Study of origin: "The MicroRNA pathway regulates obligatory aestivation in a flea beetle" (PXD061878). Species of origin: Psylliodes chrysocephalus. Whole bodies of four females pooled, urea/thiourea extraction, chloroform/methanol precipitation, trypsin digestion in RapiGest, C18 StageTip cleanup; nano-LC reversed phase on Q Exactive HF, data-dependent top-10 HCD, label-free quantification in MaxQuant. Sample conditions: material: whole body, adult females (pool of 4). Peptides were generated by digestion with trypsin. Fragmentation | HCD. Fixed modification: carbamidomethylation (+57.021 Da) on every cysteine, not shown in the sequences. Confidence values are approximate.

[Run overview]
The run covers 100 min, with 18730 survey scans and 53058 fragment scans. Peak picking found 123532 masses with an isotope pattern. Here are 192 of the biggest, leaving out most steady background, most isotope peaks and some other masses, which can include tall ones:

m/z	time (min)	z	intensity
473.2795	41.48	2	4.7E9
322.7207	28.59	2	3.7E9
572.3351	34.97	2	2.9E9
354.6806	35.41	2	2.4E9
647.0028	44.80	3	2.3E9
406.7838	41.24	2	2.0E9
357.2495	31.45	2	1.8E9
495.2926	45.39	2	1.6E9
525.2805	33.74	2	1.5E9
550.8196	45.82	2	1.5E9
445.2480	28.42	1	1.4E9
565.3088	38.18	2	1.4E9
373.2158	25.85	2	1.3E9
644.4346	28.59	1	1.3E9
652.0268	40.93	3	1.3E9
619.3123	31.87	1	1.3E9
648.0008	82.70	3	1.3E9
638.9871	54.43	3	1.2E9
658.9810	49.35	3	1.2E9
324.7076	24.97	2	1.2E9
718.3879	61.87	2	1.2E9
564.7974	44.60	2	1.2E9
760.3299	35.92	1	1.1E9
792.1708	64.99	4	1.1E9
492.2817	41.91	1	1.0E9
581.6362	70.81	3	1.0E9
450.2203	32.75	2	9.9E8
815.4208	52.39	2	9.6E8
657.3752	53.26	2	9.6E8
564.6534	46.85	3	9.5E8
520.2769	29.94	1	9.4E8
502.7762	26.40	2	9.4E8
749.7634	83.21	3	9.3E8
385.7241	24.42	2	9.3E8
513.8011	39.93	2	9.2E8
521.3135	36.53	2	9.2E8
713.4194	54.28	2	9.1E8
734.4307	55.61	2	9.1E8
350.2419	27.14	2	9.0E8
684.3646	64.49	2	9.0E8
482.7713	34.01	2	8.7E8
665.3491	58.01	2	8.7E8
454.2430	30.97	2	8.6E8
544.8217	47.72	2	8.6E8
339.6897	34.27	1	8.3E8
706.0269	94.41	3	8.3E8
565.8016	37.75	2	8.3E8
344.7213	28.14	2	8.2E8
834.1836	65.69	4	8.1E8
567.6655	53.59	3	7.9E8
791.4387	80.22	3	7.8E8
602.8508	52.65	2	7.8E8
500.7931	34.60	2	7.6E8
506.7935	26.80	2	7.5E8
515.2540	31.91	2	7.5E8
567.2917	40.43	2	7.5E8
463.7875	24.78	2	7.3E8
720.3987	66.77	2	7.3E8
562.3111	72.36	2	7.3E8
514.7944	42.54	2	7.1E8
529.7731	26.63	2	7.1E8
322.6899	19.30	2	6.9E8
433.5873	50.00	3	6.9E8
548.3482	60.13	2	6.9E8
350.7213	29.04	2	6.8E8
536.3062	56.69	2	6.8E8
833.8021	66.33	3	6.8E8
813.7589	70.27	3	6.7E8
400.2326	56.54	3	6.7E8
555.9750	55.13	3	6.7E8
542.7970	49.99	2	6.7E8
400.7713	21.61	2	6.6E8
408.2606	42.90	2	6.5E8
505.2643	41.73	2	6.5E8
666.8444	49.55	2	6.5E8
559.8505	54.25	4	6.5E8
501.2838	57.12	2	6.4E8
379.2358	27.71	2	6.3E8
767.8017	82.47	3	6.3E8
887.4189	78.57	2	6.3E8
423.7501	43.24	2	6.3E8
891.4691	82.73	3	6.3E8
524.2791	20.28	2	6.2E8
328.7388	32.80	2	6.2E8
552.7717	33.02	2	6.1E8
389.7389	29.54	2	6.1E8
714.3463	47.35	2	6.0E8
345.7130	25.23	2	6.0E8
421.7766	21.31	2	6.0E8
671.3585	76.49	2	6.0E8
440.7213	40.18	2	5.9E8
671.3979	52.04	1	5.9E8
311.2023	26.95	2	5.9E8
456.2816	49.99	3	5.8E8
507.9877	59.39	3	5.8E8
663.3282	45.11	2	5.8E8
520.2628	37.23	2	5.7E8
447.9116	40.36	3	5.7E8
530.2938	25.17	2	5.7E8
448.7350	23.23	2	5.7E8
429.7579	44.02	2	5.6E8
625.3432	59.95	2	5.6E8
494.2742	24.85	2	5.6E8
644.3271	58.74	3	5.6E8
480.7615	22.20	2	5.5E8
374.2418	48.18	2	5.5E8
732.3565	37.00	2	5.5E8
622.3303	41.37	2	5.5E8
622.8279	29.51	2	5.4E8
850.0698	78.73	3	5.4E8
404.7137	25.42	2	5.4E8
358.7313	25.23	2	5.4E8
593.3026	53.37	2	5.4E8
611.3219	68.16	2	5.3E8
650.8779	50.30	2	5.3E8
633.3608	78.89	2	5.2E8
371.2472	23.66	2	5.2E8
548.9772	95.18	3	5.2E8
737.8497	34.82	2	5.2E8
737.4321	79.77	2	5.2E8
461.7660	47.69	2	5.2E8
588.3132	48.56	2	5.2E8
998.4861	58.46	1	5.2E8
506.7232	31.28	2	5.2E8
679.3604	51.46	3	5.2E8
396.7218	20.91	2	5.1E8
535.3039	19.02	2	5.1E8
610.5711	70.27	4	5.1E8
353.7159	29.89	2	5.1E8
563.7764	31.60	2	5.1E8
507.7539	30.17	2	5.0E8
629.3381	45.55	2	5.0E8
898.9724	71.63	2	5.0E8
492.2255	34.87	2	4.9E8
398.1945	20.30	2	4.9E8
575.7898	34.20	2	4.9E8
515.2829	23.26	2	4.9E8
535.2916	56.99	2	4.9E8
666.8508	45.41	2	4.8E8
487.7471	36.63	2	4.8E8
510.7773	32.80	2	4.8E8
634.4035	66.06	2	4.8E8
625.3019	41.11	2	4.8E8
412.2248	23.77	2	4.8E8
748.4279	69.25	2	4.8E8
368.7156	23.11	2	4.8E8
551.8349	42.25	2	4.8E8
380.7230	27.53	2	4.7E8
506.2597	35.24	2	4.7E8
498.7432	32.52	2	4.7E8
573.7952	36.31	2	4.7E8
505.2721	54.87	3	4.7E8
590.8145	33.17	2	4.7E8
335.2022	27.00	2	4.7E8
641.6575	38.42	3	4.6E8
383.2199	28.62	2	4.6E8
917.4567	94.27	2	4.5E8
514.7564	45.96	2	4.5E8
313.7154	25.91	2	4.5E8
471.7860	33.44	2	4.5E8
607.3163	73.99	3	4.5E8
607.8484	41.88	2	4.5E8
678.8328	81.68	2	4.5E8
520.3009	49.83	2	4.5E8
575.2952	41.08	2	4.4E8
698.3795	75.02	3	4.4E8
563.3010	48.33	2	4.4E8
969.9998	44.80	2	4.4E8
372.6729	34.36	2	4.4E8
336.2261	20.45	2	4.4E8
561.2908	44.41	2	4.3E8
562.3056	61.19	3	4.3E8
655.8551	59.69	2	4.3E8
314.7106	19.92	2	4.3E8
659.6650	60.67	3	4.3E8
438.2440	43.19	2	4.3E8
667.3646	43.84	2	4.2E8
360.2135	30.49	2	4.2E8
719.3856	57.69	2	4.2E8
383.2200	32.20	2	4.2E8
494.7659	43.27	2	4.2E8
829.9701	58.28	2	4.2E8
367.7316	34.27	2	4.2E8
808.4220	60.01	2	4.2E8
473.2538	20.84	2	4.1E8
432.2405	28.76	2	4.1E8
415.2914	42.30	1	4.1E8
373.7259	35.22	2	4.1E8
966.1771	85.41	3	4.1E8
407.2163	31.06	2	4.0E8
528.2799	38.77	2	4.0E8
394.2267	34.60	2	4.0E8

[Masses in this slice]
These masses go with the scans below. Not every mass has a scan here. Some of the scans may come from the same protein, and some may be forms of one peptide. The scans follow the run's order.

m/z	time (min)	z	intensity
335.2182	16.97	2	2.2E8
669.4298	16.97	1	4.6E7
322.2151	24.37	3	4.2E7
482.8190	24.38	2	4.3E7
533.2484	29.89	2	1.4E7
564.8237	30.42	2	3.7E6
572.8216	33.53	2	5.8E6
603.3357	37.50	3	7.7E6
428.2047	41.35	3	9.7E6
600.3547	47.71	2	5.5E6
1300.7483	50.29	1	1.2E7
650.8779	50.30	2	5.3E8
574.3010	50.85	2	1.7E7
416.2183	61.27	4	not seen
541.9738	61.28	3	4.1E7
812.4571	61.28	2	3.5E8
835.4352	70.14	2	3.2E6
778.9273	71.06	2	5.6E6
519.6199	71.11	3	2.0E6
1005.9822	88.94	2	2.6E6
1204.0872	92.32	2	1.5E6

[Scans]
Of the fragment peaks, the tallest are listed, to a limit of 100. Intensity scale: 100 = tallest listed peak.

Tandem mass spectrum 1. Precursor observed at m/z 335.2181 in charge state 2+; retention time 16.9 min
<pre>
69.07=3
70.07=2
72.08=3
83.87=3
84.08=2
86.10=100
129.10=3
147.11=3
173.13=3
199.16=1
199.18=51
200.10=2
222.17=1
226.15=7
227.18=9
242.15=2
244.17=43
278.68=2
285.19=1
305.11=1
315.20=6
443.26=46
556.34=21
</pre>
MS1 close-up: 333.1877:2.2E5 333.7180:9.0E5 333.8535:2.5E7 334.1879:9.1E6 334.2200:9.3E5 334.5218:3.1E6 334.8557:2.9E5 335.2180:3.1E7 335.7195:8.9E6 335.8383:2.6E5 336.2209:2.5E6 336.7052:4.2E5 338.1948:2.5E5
Assigned peaks: 147.11 [y1+] | 244.17 [y2+] | 315.20 [y3+] | 443.26 [y5+] | 556.34 [y6+] | 278.68 [y6++] | 227.18 [b2+] | 129.10 [y1-H2O+] | 226.15 [y2-H2O+] | 199.18 [a2+] | 200.10 [internal GAA] | 242.15 [internal LGA] | 70.07 [Imm-P] | 84.08 [Imm-K-NH3] | 86.10 [Imm-L/I]
Proposed peptides: {"ILGAAPK": 0.99}
Source protein: ATP synthase subunit alpha (PSYICH_LOCUS15136, A0A9P0DC57)

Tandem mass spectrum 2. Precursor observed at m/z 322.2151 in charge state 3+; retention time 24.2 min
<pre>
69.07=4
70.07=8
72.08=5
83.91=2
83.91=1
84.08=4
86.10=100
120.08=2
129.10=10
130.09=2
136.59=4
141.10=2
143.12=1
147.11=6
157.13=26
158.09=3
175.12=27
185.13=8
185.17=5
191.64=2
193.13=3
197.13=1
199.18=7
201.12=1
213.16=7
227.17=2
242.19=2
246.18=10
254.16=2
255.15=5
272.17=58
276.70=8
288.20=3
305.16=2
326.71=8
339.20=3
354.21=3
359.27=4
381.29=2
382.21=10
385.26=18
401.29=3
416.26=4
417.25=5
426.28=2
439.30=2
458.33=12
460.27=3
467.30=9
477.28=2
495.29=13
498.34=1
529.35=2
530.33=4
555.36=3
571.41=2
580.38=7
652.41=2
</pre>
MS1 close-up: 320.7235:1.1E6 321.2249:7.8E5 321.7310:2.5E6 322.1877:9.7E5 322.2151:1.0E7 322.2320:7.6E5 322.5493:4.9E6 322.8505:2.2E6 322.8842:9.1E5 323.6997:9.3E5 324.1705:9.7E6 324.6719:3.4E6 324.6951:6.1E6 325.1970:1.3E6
Assigned peaks: 175.12 [y1+] | 272.17 [y2+] | 136.59 [y2++] | 385.26 [y3+] | 193.13 [y3++] | 498.34 [y4+] | 555.36 [y5+] | 652.41 [y6+] | 326.71 [y6++] | 426.28 [y8++] | 242.19 [b2+] | 467.30 [b5+] | 580.38 [b6+] | 158.09 [y1-NH3+] | 254.16 [y2-H2O+] | 255.15 [y2-NH3+] | 197.13 [b4-NH3++] | 439.30 [a5+] | 199.18 [internal II-CO] | 227.17 [internal II] | 339.20 [internal APGI] | 354.21 [internal KAPG] | 70.07 [Imm-P] | 84.08 [Imm-K-NH3] | 86.10 [Imm-L/I]
Proposed peptides: {"IKAPGIIPR": 0.99}
Source protein: ATP synthase subunit alpha (PSYICH_LOCUS15136, A0A9P0DC57)

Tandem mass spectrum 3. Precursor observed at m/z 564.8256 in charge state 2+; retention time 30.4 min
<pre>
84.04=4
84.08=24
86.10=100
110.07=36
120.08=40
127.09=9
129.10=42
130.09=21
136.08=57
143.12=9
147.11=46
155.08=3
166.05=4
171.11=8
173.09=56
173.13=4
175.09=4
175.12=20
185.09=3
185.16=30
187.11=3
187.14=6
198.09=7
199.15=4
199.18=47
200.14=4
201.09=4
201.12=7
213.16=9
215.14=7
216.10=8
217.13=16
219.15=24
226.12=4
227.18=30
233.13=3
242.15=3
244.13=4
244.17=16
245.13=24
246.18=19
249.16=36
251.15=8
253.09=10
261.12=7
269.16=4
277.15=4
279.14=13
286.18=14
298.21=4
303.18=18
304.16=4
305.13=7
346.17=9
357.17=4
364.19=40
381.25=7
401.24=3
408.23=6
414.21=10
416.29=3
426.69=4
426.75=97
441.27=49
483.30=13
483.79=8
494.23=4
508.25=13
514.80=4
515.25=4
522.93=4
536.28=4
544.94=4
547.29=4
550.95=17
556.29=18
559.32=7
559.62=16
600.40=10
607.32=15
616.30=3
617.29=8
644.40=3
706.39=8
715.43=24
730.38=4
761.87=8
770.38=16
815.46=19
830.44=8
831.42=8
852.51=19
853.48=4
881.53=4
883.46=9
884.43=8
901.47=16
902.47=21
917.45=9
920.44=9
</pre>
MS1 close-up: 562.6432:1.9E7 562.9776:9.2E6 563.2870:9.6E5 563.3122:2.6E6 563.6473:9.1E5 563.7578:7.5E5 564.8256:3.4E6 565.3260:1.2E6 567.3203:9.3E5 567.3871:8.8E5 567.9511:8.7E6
Assigned peaks: 147.11 [y1+] | 246.18 [y2+] | 416.29 [y4+] | 600.40 [y6+] | 715.43 [y7+] | 426.75 [y8++] | 483.30 [y9++] | 277.15 [b2+] | 414.21 [b3+] | 770.38 [b7+] | 883.46 [b8+] | 129.10 [y1-H2O+] | 130.09 [y1-NH3+] | 249.16 [a2+] | 242.15 [internal ALG] | 357.17 [internal DALG] | 84.08 [Imm-K-NH3] | 86.10 [Imm-L/I] | 110.07 [Imm-H] | 136.08 [Imm-Y]
Proposed peptides: {"YLHDALGIVK": 0.99}
Source protein: Vacuolar protein sorting-associated protein 35 (PSYICH_LOCUS8854, A0A9P0GF31)

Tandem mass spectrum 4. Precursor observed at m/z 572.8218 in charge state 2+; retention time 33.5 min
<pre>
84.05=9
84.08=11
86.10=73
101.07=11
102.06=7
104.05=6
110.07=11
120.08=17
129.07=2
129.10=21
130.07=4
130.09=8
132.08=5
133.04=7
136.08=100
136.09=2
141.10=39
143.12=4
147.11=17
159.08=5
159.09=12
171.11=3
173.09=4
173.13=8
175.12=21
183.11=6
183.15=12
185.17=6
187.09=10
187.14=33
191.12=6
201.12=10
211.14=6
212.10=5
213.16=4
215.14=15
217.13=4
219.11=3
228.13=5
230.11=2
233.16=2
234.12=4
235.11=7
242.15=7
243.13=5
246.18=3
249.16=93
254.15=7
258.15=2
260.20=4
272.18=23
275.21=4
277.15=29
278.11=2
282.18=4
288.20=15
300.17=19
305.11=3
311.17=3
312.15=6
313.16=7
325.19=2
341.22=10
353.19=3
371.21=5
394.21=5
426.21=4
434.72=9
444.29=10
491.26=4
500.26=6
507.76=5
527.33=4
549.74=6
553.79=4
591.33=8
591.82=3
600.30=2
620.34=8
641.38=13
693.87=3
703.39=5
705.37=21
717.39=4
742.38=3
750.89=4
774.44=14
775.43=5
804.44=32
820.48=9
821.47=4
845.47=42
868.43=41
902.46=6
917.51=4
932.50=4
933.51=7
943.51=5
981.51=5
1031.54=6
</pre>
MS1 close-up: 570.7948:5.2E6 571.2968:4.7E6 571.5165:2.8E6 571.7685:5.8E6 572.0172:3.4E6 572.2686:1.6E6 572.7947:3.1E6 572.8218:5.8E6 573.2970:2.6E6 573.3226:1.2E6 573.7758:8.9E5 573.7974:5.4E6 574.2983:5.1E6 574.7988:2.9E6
Assigned peaks: 147.11 [y1+] | 246.18 [y2+] | 703.39 [y6+] | 774.44 [y7+] | 845.47 [y8+] | 1031.54 [y9+] | 300.17 [b2+] | 371.21 [b3+] | 129.10 [y1-H2O+] | 130.09 [y1-NH3+] | 507.76 [y9-NH3++] | 981.51 [b9-NH3+] | 272.18 [a2+] | 212.10 [internal AAS-H2O] | 230.11 [internal AAS] | 341.22 [internal QIV] | 84.05 [Imm-E-H2O] | 84.08 [Imm-K-NH3] | 86.10 [Imm-L/I] | 101.07 [Imm-Q] | 102.06 [Imm-E] | 159.09 [Imm-W]
Proposed peptides: {"IWAASEQIVK": 0.99}
Source protein: Uncharacterized protein (PSYICH_LOCUS11295, A0A9P0GIV8)

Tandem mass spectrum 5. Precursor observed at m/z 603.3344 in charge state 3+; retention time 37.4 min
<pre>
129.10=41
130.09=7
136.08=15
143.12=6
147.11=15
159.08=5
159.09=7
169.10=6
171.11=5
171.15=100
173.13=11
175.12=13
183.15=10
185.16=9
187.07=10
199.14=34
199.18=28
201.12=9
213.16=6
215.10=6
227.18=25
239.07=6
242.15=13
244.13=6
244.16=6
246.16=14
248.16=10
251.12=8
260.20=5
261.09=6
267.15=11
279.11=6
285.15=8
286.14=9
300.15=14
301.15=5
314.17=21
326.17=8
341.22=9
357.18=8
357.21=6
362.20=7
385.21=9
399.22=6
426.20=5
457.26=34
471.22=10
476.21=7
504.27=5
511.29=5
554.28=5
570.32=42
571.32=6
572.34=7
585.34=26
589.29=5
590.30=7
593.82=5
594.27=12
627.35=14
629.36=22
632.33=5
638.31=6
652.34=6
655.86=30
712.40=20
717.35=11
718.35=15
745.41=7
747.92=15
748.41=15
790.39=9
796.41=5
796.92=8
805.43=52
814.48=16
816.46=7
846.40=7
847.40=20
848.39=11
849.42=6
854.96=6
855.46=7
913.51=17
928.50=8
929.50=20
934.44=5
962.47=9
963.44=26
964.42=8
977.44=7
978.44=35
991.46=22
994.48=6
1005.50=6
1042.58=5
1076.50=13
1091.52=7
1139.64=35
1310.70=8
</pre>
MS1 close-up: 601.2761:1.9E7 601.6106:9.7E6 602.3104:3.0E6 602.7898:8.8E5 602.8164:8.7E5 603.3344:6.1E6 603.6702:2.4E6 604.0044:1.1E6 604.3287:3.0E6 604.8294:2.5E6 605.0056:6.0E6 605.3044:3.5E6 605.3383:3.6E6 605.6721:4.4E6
Assigned peaks: 147.11 [y1+] | 248.16 [y2+] | 362.20 [y3+] | 572.34 [y5+] | 629.36 [y6+] | 814.48 [y8+] | 929.50 [y9+] | 1042.58 [y10+] | 1139.64 [y11+] | 570.32 [y11++] | 627.35 [y12++] | 1310.70 [y13+] | 655.86 [y13++] | 712.40 [y14++] | 747.92 [y15++] | 805.43 [y16++] | 854.96 [y17++] | 199.14 [b2+] | 314.17 [b3+] | 385.21 [b4+] | 129.10 [y1-H2O+] | 130.09 [y1-NH3+] | 399.22 [y8-NH3++] | 796.92 [y16-NH3++] | 171.15 [a2+] | 357.21 [a4+] | 242.15 [internal ALG] | 285.15 [internal LGN] | 286.14 [internal VDA] | 300.15 [internal DAL] | 301.15 [internal DGK] | 326.17 [internal PID] | 357.18 [internal DALG] | 511.29 [internal PIDGK] | 748.41 [y15++ 13C] | 855.46 [y17++ 13C]
Proposed peptides: {"VVDALGNPIDGKGPLNTK": 0.99}
Source protein: ATP synthase subunit alpha (PSYICH_LOCUS15136, A0A9P0DC57)

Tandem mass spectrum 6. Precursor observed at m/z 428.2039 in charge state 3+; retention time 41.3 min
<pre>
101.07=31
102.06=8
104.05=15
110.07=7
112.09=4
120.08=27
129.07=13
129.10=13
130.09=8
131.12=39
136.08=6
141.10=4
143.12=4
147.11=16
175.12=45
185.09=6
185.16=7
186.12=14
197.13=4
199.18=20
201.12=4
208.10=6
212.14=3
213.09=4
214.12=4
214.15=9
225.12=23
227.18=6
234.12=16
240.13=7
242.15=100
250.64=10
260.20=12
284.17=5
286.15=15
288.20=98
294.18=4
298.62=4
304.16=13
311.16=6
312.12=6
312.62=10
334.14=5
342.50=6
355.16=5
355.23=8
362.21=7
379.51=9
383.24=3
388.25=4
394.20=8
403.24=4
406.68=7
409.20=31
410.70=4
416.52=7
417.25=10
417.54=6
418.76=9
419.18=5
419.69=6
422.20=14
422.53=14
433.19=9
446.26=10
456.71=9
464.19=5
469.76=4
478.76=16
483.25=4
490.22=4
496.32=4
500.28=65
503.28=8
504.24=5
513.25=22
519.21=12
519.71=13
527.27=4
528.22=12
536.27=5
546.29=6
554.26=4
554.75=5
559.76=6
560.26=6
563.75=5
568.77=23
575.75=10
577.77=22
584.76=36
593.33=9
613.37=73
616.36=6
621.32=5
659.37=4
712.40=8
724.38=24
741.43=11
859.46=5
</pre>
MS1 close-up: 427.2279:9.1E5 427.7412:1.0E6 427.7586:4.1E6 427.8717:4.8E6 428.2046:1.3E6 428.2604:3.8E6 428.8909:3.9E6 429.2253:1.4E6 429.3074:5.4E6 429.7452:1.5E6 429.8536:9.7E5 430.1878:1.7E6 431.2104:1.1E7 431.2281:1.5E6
Assigned peaks: none made
Proposed peptides: no confident match

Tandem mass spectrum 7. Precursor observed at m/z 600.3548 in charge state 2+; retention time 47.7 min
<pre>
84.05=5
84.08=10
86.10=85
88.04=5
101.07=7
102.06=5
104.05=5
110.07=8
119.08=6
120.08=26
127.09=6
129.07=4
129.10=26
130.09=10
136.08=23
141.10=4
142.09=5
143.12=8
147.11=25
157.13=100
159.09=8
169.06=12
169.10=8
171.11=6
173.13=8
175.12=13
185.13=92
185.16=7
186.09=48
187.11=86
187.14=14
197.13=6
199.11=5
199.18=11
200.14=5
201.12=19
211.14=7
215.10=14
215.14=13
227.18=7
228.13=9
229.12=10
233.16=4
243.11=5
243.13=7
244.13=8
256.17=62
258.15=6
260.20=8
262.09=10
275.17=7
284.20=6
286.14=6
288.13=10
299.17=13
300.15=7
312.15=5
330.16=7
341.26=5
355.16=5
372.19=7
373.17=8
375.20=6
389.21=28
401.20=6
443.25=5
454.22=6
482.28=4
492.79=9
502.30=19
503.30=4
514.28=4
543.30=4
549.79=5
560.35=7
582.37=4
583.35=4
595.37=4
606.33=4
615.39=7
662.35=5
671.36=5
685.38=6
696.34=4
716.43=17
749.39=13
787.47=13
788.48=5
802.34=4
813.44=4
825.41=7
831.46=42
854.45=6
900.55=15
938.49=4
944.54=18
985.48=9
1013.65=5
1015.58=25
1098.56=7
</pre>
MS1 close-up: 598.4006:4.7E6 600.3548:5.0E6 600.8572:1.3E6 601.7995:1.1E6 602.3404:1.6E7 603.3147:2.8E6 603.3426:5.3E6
Assigned peaks: 147.11 [y1+] | 275.17 [y2+] | 389.21 [y3+] | 615.39 [y5+] | 716.43 [y6+] | 831.46 [y7+] | 944.54 [y8+] | 1015.58 [y9+] | 185.13 [b2+] | 256.17 [b3+] | 129.10 [y1-H2O+] | 130.09 [y1-NH3+] | 258.15 [y2-NH3+] | 372.19 [y3-NH3+] | 813.44 [y7-H2O+] | 157.13 [a2+] | 187.14 [internal TI-CO] | 197.13 [internal TI-H2O] | 199.18 [internal II-CO] | 200.14 [internal IN-CO] | 201.12 [internal ID-CO] | 215.14 [internal TI] | 227.18 [internal II] | 228.13 [internal IN] | 229.12 [internal ID] | 243.11 [internal NQ] | 312.15 [internal IDT-H2O] | 330.16 [internal IDT] | 401.20 [internal AIDT] | 443.25 [internal IDTI] | 84.05 [Imm-Q-NH3] | 84.08 [Imm-K-NH3] | 86.10 [Imm-L/I] | 88.04 [Imm-D] | 101.07 [Imm-Q]
Proposed peptides: {"ALAIDTIINQK": 0.99}
Source protein: ATP synthase subunit alpha (PSYICH_LOCUS15136, A0A9P0DC57)

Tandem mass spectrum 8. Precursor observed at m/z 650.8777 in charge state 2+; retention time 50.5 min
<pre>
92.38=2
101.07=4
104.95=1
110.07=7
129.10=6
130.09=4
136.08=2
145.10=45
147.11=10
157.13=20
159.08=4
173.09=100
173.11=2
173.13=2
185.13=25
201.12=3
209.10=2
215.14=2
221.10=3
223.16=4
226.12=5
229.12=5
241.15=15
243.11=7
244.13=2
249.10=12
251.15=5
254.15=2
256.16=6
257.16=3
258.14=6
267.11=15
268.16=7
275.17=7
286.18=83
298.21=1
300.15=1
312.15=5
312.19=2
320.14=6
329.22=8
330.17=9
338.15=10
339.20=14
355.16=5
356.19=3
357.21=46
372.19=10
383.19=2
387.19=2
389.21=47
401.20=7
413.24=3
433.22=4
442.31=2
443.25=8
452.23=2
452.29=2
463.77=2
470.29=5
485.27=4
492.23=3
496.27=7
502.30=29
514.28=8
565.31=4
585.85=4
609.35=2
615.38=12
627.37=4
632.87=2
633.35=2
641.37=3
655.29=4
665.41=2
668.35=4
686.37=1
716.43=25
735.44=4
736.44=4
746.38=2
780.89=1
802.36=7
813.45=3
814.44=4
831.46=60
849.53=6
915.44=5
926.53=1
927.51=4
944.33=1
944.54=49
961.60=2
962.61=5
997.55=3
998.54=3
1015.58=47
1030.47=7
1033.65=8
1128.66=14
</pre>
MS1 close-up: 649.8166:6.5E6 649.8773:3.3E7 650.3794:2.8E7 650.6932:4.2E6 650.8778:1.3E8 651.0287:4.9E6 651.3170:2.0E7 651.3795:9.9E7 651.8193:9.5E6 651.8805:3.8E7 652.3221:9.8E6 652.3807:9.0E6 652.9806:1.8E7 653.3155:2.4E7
Relative to scan 7, this peptide measures about 101.05 Da heavier. The peaks in common include that scan's y1+, y2+, y3+, y5+, y6+, y7+, y8+ and y9+. Shifted by that mass: that scan's b2+ to 286.18 (b3+ here), b3+ to 357.21 (b4+ here).
Assigned peaks: 147.11 [y1+] | 275.17 [y2+] | 389.21 [y3+] | 502.30 [y4+] | 615.38 [y5+] | 716.43 [y6+] | 831.46 [y7+] | 944.54 [y8+] | 1015.58 [y9+] | 1128.66 [y10+] | 173.09 [b2+] | 286.18 [b3+] | 357.21 [b4+] | 470.29 [b5+] | 686.37 [b7+] | 129.10 [y1-H2O+] | 130.09 [y1-NH3+] | 257.16 [y2-H2O+] | 258.14 [y2-NH3+] | 372.19 [y3-NH3+] | 485.27 [y4-NH3+] | 813.45 [y7-H2O+] | 814.44 [y7-NH3+] | 926.53 [y8-H2O+] | 927.51 [y8-NH3+] | 463.77 [y8-H2O++] | 998.54 [y9-NH3+] | 268.16 [b3-H2O+] | 339.20 [b4-H2O+] | 452.29 [b5-H2O+] | 145.10 [a2+] | 329.22 [a4+] | 157.13 [internal AL-CO] | 185.13 [internal AL] | 201.12 [internal ID-CO] | 215.14 [internal TI] | 229.12 [internal ID] | 243.11 [internal NQ] | 256.16 [internal ALA] | 298.21 [internal LAI] | 300.15 [internal AID] | 312.15 [internal IDT-H2O] | 330.17 [internal IDT] | 356.19 [internal INQ] | 401.20 [internal AIDT] | 413.24 [internal LAID] | 443.25 [internal IDTI] | 101.07 [Imm-Q]
Proposed peptides: {"TALAIDTIINQK": 0.99}
Source protein: ATP synthase subunit alpha (PSYICH_LOCUS15136, A0A9P0DC57)

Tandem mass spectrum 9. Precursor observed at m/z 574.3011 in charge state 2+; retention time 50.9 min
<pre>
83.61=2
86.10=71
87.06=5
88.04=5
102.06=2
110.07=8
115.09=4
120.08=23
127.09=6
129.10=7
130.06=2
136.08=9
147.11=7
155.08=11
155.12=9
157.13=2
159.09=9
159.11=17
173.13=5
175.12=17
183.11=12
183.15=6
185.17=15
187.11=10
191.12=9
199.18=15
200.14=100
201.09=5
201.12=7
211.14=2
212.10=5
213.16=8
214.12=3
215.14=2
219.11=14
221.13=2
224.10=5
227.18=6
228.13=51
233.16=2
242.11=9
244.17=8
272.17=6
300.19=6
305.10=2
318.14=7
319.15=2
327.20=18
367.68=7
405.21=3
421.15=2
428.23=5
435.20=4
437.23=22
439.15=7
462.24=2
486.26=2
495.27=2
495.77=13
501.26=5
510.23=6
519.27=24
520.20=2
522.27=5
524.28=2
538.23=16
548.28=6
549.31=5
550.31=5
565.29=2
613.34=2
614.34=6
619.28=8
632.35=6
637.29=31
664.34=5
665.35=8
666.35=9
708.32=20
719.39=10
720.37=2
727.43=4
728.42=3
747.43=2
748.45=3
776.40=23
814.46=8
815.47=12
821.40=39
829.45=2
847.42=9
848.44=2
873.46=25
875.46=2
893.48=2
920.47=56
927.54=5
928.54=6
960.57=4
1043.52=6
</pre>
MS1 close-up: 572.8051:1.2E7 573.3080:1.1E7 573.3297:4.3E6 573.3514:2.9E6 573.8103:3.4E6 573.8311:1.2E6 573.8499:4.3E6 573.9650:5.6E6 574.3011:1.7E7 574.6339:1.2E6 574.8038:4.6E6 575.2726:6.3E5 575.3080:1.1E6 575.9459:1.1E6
Assigned peaks: 175.12 [y1+] | 435.20 [y3+] | 548.28 [y4+] | 708.32 [y5+] | 821.40 [y6+] | 920.47 [y7+] | 228.13 [b2+] | 327.20 [b3+] | 87.06 [a1+] | 200.14 [a2+] | 565.29 [precursor-H2O++] | 86.10 [Imm-L/I] | 102.06 [Imm-E]
Proposed peptides: {"NIVICLMER": 0.99}
Source protein: Vacuolar protein sorting-associated protein 35 (PSYICH_LOCUS8854, A0A9P0GF31)

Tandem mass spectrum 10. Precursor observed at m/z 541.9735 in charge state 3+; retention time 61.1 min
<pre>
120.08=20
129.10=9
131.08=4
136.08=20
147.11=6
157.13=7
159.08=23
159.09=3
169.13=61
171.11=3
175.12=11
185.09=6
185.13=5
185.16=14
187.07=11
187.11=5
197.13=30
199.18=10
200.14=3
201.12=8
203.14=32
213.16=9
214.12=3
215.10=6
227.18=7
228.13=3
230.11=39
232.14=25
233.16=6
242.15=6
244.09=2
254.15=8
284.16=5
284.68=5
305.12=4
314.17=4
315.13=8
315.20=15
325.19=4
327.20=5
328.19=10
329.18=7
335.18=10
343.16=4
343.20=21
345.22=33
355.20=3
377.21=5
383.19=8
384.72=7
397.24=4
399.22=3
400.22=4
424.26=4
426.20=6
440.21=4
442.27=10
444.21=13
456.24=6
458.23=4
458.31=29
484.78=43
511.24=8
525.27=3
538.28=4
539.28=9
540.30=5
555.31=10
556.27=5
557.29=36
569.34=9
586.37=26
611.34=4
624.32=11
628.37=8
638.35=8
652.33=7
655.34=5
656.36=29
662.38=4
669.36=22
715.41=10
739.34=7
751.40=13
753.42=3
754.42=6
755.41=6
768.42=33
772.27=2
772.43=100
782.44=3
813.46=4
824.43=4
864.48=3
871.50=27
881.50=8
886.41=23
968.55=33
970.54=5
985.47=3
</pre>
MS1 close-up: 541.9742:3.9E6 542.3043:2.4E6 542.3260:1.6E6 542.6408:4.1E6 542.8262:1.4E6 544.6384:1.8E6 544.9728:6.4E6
Assigned peaks: 175.12 [y1+] | 232.14 [y2+] | 345.22 [y3+] | 458.31 [y4+] | 586.37 [y5+] | 715.41 [y6+] | 772.43 [y7+] | 871.50 [y8+] | 968.55 [y9+] | 484.78 [y9++] | 159.08 [b2+] | 230.11 [b3+] | 343.20 [b4+] | 557.29 [b6+] | 656.36 [b7+] | 753.42 [b8+] | 569.34 [y5-NH3+] | 754.42 [y7-H2O+] | 755.41 [y7-NH3+] | 325.19 [b4-H2O+] | 424.26 [b5-H2O+] | 539.28 [b6-H2O+] | 638.35 [b7-H2O+] | 131.08 [a2+] | 315.20 [a4+] | 157.13 [internal AI-CO] | 169.13 [internal VP-CO] | 171.11 [internal LG] | 185.13 [internal AI] | 185.16 [internal IV-CO] | 187.07 [internal GE] | 187.11 [internal VD-CO] | 197.13 [internal VP] | 199.18 [internal IL-CO] | 213.16 [internal IV] | 215.10 [internal VD] | 227.18 [internal IL] | 242.15 [internal QI] | 254.15 [internal PVG] | 314.17 [internal VDV]
Proposed peptides: {"TGAIVDVPVGEQILGR": 0.99}
Source protein: ATP synthase subunit alpha (PSYICH_LOCUS15136, A0A9P0DC57)

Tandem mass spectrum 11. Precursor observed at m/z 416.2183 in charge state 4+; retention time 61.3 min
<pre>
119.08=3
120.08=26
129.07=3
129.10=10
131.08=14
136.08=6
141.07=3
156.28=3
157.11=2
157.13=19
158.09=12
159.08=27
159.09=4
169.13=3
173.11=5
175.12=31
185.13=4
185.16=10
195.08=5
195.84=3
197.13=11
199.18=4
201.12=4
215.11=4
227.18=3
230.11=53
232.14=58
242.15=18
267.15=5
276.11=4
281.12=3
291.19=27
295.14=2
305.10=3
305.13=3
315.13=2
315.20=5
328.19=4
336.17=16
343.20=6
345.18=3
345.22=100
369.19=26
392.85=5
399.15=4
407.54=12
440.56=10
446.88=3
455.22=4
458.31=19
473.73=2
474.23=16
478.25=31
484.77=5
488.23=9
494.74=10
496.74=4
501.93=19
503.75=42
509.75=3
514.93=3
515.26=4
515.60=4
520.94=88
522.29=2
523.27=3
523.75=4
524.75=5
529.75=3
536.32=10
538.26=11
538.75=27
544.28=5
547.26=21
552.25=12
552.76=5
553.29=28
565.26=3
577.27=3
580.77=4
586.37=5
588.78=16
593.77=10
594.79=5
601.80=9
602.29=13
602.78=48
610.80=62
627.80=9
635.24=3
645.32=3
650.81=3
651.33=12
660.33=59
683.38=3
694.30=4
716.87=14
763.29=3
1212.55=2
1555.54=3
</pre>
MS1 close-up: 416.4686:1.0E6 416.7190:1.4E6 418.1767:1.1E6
Relative to scan 10, the neutral mass is about 37.95 Da heavier. Shared peaks include that scan's b2+, b3+, b4+, y1+, y2+, y3+, y4+ and y5+. Shifted by that mass, divided by the ion's charge: scan 10's y9++ to 503.75.
Assigned peaks: 175.12 [y1+] | 232.14 [y2+] | 345.22 [y3+] | 173.11 [y3++] | 458.31 [y4+] | 586.37 [y5+] | 455.22 [y8++] | 503.75 [y9++] | 553.29 [y10++] | 610.80 [y11++] | 660.33 [y12++] | 716.87 [y13++] | 159.08 [b2+] | 230.11 [b3+] | 343.20 [b4+] | 157.11 [y1-H2O+] | 158.09 [y1-NH3+] | 215.11 [y2-NH3+] | 328.19 [y3-NH3+] | 494.74 [y9-H2O++] | 544.28 [y10-H2O++] | 601.80 [y11-H2O++] | 602.29 [y11-NH3++] | 651.33 [y12-H2O++] | 141.07 [b2-H2O+] | 131.08 [a2+] | 315.20 [a4+] | 129.07 [internal GA] | 157.13 [internal AI-CO] | 169.13 [internal VP-CO] | 185.13 [internal AI] | 197.13 [internal VP] | 199.18 [internal IL-CO] | 227.18 [internal IL] | 242.15 [internal QI]
Proposed peptides: {"TGAIVDVPVGEQILGR + a calcium ion in place of two protons (+37.947 Da) (site open)": 0.90}
Source protein: ATP synthase subunit alpha (PSYICH_LOCUS15136, A0A9P0DC57)

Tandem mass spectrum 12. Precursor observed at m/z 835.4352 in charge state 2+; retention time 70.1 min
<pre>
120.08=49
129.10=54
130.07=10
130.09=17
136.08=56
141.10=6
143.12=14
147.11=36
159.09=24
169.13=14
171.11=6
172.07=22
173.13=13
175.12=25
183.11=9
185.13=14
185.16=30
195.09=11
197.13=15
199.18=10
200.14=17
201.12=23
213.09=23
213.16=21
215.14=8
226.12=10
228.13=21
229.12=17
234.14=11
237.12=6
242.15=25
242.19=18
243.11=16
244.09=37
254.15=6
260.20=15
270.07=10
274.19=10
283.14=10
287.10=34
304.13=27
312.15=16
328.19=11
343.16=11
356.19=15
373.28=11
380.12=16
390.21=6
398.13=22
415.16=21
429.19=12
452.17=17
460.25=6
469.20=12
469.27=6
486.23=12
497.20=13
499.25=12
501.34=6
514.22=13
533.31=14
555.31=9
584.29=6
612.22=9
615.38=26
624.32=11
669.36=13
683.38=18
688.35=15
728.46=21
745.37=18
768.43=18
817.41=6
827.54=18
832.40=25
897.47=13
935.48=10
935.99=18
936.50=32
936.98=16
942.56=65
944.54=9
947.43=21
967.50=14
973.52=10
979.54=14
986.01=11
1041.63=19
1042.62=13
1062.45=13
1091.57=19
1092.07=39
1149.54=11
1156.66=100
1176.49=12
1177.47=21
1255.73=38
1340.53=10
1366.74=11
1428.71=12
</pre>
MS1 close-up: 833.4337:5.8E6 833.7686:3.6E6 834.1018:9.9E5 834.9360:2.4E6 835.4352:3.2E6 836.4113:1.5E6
Assigned peaks: 147.11 [y1+] | 260.20 [y2+] | 373.28 [y3+] | 501.34 [y4+] | 615.38 [y5+] | 728.46 [y6+] | 827.54 [y7+] | 942.56 [y8+] | 1041.63 [y9+] | 1156.66 [y10+] | 1255.73 [y11+] | 172.07 [b2+] | 287.10 [b3+] | 415.16 [b4+] | 514.22 [b5+] | 129.10 [y1-H2O+] | 130.09 [y1-NH3+] | 242.19 [y2-H2O+] | 270.07 [b3-NH3+] | 398.13 [b4-NH3+] | 497.20 [b5-NH3+] | 486.23 [a5+] | 328.19 [internal DVL] | 343.16 [internal DQV] | 356.19 [internal LNQ] | 469.27 [internal LNQL]
Proposed peptides: {"GNDQVDVDVLNQLIK": 0.90}
Source protein: Vacuolar protein sorting-associated protein 35 (PSYICH_LOCUS8854, A0A9P0GF31)
Apparently also in the isolation window: GALEGALGGQWIPDVPVDGHGAGVIGGGIVGHGSAR/4 at m/z 834.18, with 175.12 [y1+] | 242.15 [b3+] | 390.21 [y4+] | 499.25 [b6+] | 584.29 [y6+] | 669.36 [b8+]

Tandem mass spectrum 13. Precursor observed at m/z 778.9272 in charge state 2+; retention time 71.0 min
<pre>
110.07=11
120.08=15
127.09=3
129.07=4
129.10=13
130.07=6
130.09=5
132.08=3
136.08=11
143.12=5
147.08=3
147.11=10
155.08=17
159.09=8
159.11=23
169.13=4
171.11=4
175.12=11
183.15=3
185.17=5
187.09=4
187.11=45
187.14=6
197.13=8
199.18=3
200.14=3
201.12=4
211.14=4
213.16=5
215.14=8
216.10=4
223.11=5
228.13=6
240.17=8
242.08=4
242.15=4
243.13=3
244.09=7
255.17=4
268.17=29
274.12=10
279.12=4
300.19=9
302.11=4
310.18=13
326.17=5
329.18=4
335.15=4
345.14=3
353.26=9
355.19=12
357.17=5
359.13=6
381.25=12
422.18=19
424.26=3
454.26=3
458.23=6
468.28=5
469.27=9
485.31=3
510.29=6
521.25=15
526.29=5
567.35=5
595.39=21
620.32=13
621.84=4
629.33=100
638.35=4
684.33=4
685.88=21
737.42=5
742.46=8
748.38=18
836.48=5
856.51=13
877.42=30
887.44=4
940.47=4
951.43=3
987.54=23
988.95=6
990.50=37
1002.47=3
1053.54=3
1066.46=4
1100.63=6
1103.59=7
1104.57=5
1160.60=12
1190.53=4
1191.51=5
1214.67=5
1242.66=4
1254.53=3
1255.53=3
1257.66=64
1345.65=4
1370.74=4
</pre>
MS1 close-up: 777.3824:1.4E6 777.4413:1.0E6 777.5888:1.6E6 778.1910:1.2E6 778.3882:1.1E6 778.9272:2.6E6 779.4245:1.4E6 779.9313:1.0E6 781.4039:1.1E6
Assigned peaks: 175.12 [y1+] | 335.15 [y2+] | 422.18 [y3+] | 521.25 [y4+] | 620.32 [y5+] | 748.38 [y6+] | 877.42 [y7+] | 990.50 [y8+] | 1103.59 [y9+] | 1160.60 [y10+] | 1257.66 [y11+] | 629.33 [y11++] | 1370.74 [y12+] | 685.88 [y12++] | 187.11 [b2+] | 300.19 [b3+] | 454.26 [b5+] | 567.35 [b6+] | 159.11 [a2+] | 127.09 [internal PG-CO] | 143.12 [internal GI-CO] | 155.08 [internal PG] | 171.11 [internal GI] | 183.15 [internal LP-CO] | 185.17 [internal VL-CO] | 200.14 [internal QV-CO] | 211.14 [internal LP] | 213.16 [internal VL] | 215.14 [internal LE-CO] | 228.13 [internal QV] | 243.13 [internal LE] | 268.17 [internal LPG] | 357.17 [internal EQV] | 381.25 [internal LPGI] | 510.29 [internal PGILE] | 638.35 [internal PGILEQ]
Proposed peptides: {"SVLPGILEQVVSCR": 0.99}
Source protein: Vacuolar protein sorting-associated protein 35 (PSYICH_LOCUS8854, A0A9P0GF31)

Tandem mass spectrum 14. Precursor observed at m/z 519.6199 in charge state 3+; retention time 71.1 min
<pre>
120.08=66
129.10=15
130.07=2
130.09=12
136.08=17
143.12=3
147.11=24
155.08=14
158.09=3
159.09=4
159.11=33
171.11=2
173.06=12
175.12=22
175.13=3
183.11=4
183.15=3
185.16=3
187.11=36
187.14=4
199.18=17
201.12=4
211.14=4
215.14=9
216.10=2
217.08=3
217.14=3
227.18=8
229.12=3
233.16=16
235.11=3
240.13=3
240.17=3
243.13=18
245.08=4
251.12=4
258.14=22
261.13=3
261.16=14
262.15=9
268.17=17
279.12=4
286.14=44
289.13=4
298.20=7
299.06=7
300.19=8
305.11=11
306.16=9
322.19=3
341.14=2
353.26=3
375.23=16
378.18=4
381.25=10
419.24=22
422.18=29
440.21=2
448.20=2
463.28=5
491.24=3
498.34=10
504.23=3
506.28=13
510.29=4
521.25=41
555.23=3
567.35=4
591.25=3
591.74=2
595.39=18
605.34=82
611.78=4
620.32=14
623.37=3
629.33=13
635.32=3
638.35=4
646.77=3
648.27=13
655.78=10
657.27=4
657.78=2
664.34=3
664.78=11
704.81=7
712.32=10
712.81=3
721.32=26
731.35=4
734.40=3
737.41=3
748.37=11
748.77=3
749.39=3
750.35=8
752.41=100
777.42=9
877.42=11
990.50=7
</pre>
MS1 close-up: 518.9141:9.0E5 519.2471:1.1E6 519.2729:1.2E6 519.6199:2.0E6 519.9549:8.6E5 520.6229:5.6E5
Same neutral mass as scan 13, in a different charge state and at about the same time. The peaks in common include scan 13's y1+, y3+, y4+, y5+, y6+, y7+, y8+ and y11++.
Assigned peaks: 175.12 [y1+] | 422.18 [y3+] | 521.25 [y4+] | 261.13 [y4++] | 620.32 [y5+] | 748.37 [y6+] | 877.42 [y7+] | 990.50 [y8+] | 629.33 [y11++] | 187.11 [b2+] | 300.19 [b3+] | 567.35 [b6+] | 158.09 [y1-NH3+] | 504.23 [y4-NH3+] | 731.35 [y6-NH3+] | 159.11 [a2+] | 268.17 [internal LPG] | 381.25 [internal LPGI] | 510.29 [internal PGILE] | 638.35 [internal PGILEQ]
Proposed peptides: {"SVLPGILEQVVSCR": 0.98}
Source protein: Vacuolar protein sorting-associated protein 35 (PSYICH_LOCUS8854, A0A9P0GF31)

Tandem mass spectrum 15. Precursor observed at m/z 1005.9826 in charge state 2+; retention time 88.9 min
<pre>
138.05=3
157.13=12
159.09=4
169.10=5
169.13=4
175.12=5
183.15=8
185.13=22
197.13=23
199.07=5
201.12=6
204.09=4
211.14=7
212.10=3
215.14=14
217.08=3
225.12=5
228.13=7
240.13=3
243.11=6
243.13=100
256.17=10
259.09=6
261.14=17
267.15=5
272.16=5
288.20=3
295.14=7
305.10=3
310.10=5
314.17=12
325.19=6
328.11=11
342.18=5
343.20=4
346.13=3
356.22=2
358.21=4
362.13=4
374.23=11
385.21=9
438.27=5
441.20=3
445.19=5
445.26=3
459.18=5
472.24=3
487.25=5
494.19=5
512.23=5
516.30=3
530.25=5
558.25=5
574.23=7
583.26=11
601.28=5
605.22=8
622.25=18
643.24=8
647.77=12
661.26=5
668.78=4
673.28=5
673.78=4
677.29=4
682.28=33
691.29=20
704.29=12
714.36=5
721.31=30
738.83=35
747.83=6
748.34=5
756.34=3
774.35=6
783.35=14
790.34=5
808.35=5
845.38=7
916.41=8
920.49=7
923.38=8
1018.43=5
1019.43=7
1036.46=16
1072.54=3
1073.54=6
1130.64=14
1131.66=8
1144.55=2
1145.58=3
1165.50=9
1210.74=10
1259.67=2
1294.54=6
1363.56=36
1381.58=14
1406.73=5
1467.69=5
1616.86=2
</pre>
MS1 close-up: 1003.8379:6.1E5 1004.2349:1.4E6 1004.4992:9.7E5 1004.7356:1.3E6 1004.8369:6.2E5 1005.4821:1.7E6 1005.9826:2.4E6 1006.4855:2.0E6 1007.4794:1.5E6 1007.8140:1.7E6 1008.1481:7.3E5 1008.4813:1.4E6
Assigned peaks: 261.14 [y2+] | 374.23 [y3+] | 445.26 [y4+] | 516.30 [y5+] | 494.19 [b4+] | 622.25 [b5+] | 721.31 [b6+] | 808.35 [b7+] | 923.38 [b8+] | 1036.46 [b9+] | 1165.50 [b10+] | 1294.54 [b11+] | 1381.58 [b12+] | 243.13 [y2-H2O+] | 356.22 [y3-H2O+] | 362.13 [b3-H2O+] | 605.22 [b5-NH3+] | 704.29 [b6-NH3+] | 790.34 [b7-H2O+] | 1018.43 [b9-H2O+] | 1019.43 [b9-NH3+] | 1363.56 [b12-H2O+] | 256.17 [internal LAA] | 272.16 [internal SLA] | 314.17 [internal ALE] | 342.18 [internal NQV] | 343.20 [internal SLAA] | 385.21 [internal AALE] | 445.19 [internal SDIE] | 459.18 [internal SENQ]
Proposed peptides: {"YSENQVSDIEESLAALEI as its M+1 isotope": 0.99}
Source protein: ER membrane protein complex subunit 2 (PSYICH_LOCUS9135, A0A9P0CZS5)

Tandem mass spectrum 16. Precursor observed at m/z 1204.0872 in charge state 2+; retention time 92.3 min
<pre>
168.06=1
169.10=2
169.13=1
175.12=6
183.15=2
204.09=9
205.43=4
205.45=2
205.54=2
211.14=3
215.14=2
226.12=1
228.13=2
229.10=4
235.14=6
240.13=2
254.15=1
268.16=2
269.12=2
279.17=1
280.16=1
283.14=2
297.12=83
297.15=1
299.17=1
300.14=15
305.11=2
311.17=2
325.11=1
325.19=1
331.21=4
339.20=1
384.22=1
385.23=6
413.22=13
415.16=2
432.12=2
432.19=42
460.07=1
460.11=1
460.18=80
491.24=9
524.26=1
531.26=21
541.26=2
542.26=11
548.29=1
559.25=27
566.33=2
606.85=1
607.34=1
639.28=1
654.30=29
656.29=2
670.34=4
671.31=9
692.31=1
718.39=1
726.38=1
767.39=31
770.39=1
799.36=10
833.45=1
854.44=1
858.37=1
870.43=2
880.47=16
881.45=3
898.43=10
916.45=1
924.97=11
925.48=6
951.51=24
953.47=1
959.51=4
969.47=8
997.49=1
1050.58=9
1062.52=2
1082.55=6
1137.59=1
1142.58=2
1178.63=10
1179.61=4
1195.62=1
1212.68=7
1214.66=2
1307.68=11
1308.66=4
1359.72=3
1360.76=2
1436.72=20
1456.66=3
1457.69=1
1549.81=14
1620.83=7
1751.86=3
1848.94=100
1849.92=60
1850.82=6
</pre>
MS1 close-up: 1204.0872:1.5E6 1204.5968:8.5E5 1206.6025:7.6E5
Assigned peaks: 175.12 [y1+] | 331.21 [y3+] | 491.24 [y4+] | 654.30 [y5+] | 767.39 [y6+] | 880.47 [y7+] | 951.51 [y8+] | 1050.58 [y9+] | 1178.63 [y10+] | 1307.68 [y11+] | 1436.72 [y12+] | 1549.81 [y13+] | 1620.83 [y14+] | 1751.86 [y15+] | 1848.94 [y16+] | 924.97 [y16++] | 297.12 [b3+] | 460.18 [b4+] | 559.25 [b5+] | 858.37 [b8+] | 1456.66 [b13+] | 916.45 [y16-NH3++] | 639.28 [b6-NH3+] | 953.47 [b9-H2O+] | 269.12 [a3+] | 432.19 [a4+] | 531.26 [a5+] | 228.13 [internal QV] | 229.10 [internal PM] | 299.17 [internal QVA] | 300.14 [internal PMA] | 413.22 [internal PMAI] | 542.26 [internal PMAIE] | 671.31 [internal PMAIEE]
Proposed peptides: {"[-17.0265]-QGQYVPMAIEEQVAIIYCGVR": 0.90}
Source protein: ATP synthase subunit alpha (PSYICH_LOCUS15136, A0A9P0DC57)

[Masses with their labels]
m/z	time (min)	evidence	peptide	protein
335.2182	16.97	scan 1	ILGAAPK	ATP synthase subunit alpha (A0A9P0DC57)
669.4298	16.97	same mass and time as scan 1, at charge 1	ILGAAPK	ATP synthase subunit alpha (A0A9P0DC57)
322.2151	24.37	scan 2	IKAPGIIPR	ATP synthase subunit alpha (A0A9P0DC57)
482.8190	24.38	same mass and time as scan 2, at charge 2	IKAPGIIPR	ATP synthase subunit alpha (A0A9P0DC57)
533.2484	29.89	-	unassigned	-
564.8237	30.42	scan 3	YLHDALGIVK	Vacuolar protein sorting-associated protein 35 (A0A9P0GF31)
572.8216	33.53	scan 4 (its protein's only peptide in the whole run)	IWAASEQIVK	Uncharacterized protein (A0A9P0GIV8) (rests on one peptide)
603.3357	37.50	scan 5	VVDALGNPIDGKGPLNTK	ATP synthase subunit alpha (A0A9P0DC57)
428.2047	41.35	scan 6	unassigned	-
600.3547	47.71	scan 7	ALAIDTIINQK	ATP synthase subunit alpha (A0A9P0DC57)
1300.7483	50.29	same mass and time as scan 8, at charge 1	TALAIDTIINQK	ATP synthase subunit alpha (A0A9P0DC57)
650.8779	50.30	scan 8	TALAIDTIINQK	ATP synthase subunit alpha (A0A9P0DC57)
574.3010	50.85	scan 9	NIVICLMER	Vacuolar protein sorting-associated protein 35 (A0A9P0GF31)
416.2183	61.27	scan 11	TGAIVDVPVGEQILGR plus a calcium ion in place of two protons (+37.947 Da), site not determined	ATP synthase subunit alpha (A0A9P0DC57)
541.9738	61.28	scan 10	TGAIVDVPVGEQILGR	ATP synthase subunit alpha (A0A9P0DC57)
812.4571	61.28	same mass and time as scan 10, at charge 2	TGAIVDVPVGEQILGR	ATP synthase subunit alpha (A0A9P0DC57)
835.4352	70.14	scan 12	GNDQVDVDVLNQLIK	Vacuolar protein sorting-associated protein 35 (A0A9P0GF31)
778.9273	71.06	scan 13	SVLPGILEQVVSCR	Vacuolar protein sorting-associated protein 35 (A0A9P0GF31)
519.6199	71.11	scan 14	SVLPGILEQVVSCR	Vacuolar protein sorting-associated protein 35 (A0A9P0GF31)
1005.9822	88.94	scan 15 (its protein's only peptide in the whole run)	YSENQVSDIEESLAALEI as its M+1 isotope	ER membrane protein complex subunit 2 (A0A9P0CZS5) (rests on one peptide)
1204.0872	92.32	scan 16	[-17.0265]-QGQYVPMAIEEQVAIIYCGVR	ATP synthase subunit alpha (A0A9P0DC57)

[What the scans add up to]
- Scans 1, 2, 5, 7, 8, 10, 11 and 16: 7 peptides of ATP synthase subunit alpha (PSYICH_LOCUS15136, A0A9P0DC57). These scans cover residues 57-63, 132-165, 172-180, 217-228 and 471-491 of its 551 residues.
- Scans 3, 9, 12, 13 and 14: 4 peptides of Vacuolar protein sorting-associated protein 35 (PSYICH_LOCUS8854, A0A9P0GF31). These scans cover residues 17-26, 243-256, 299-307 and 740-754 of its 819 residues.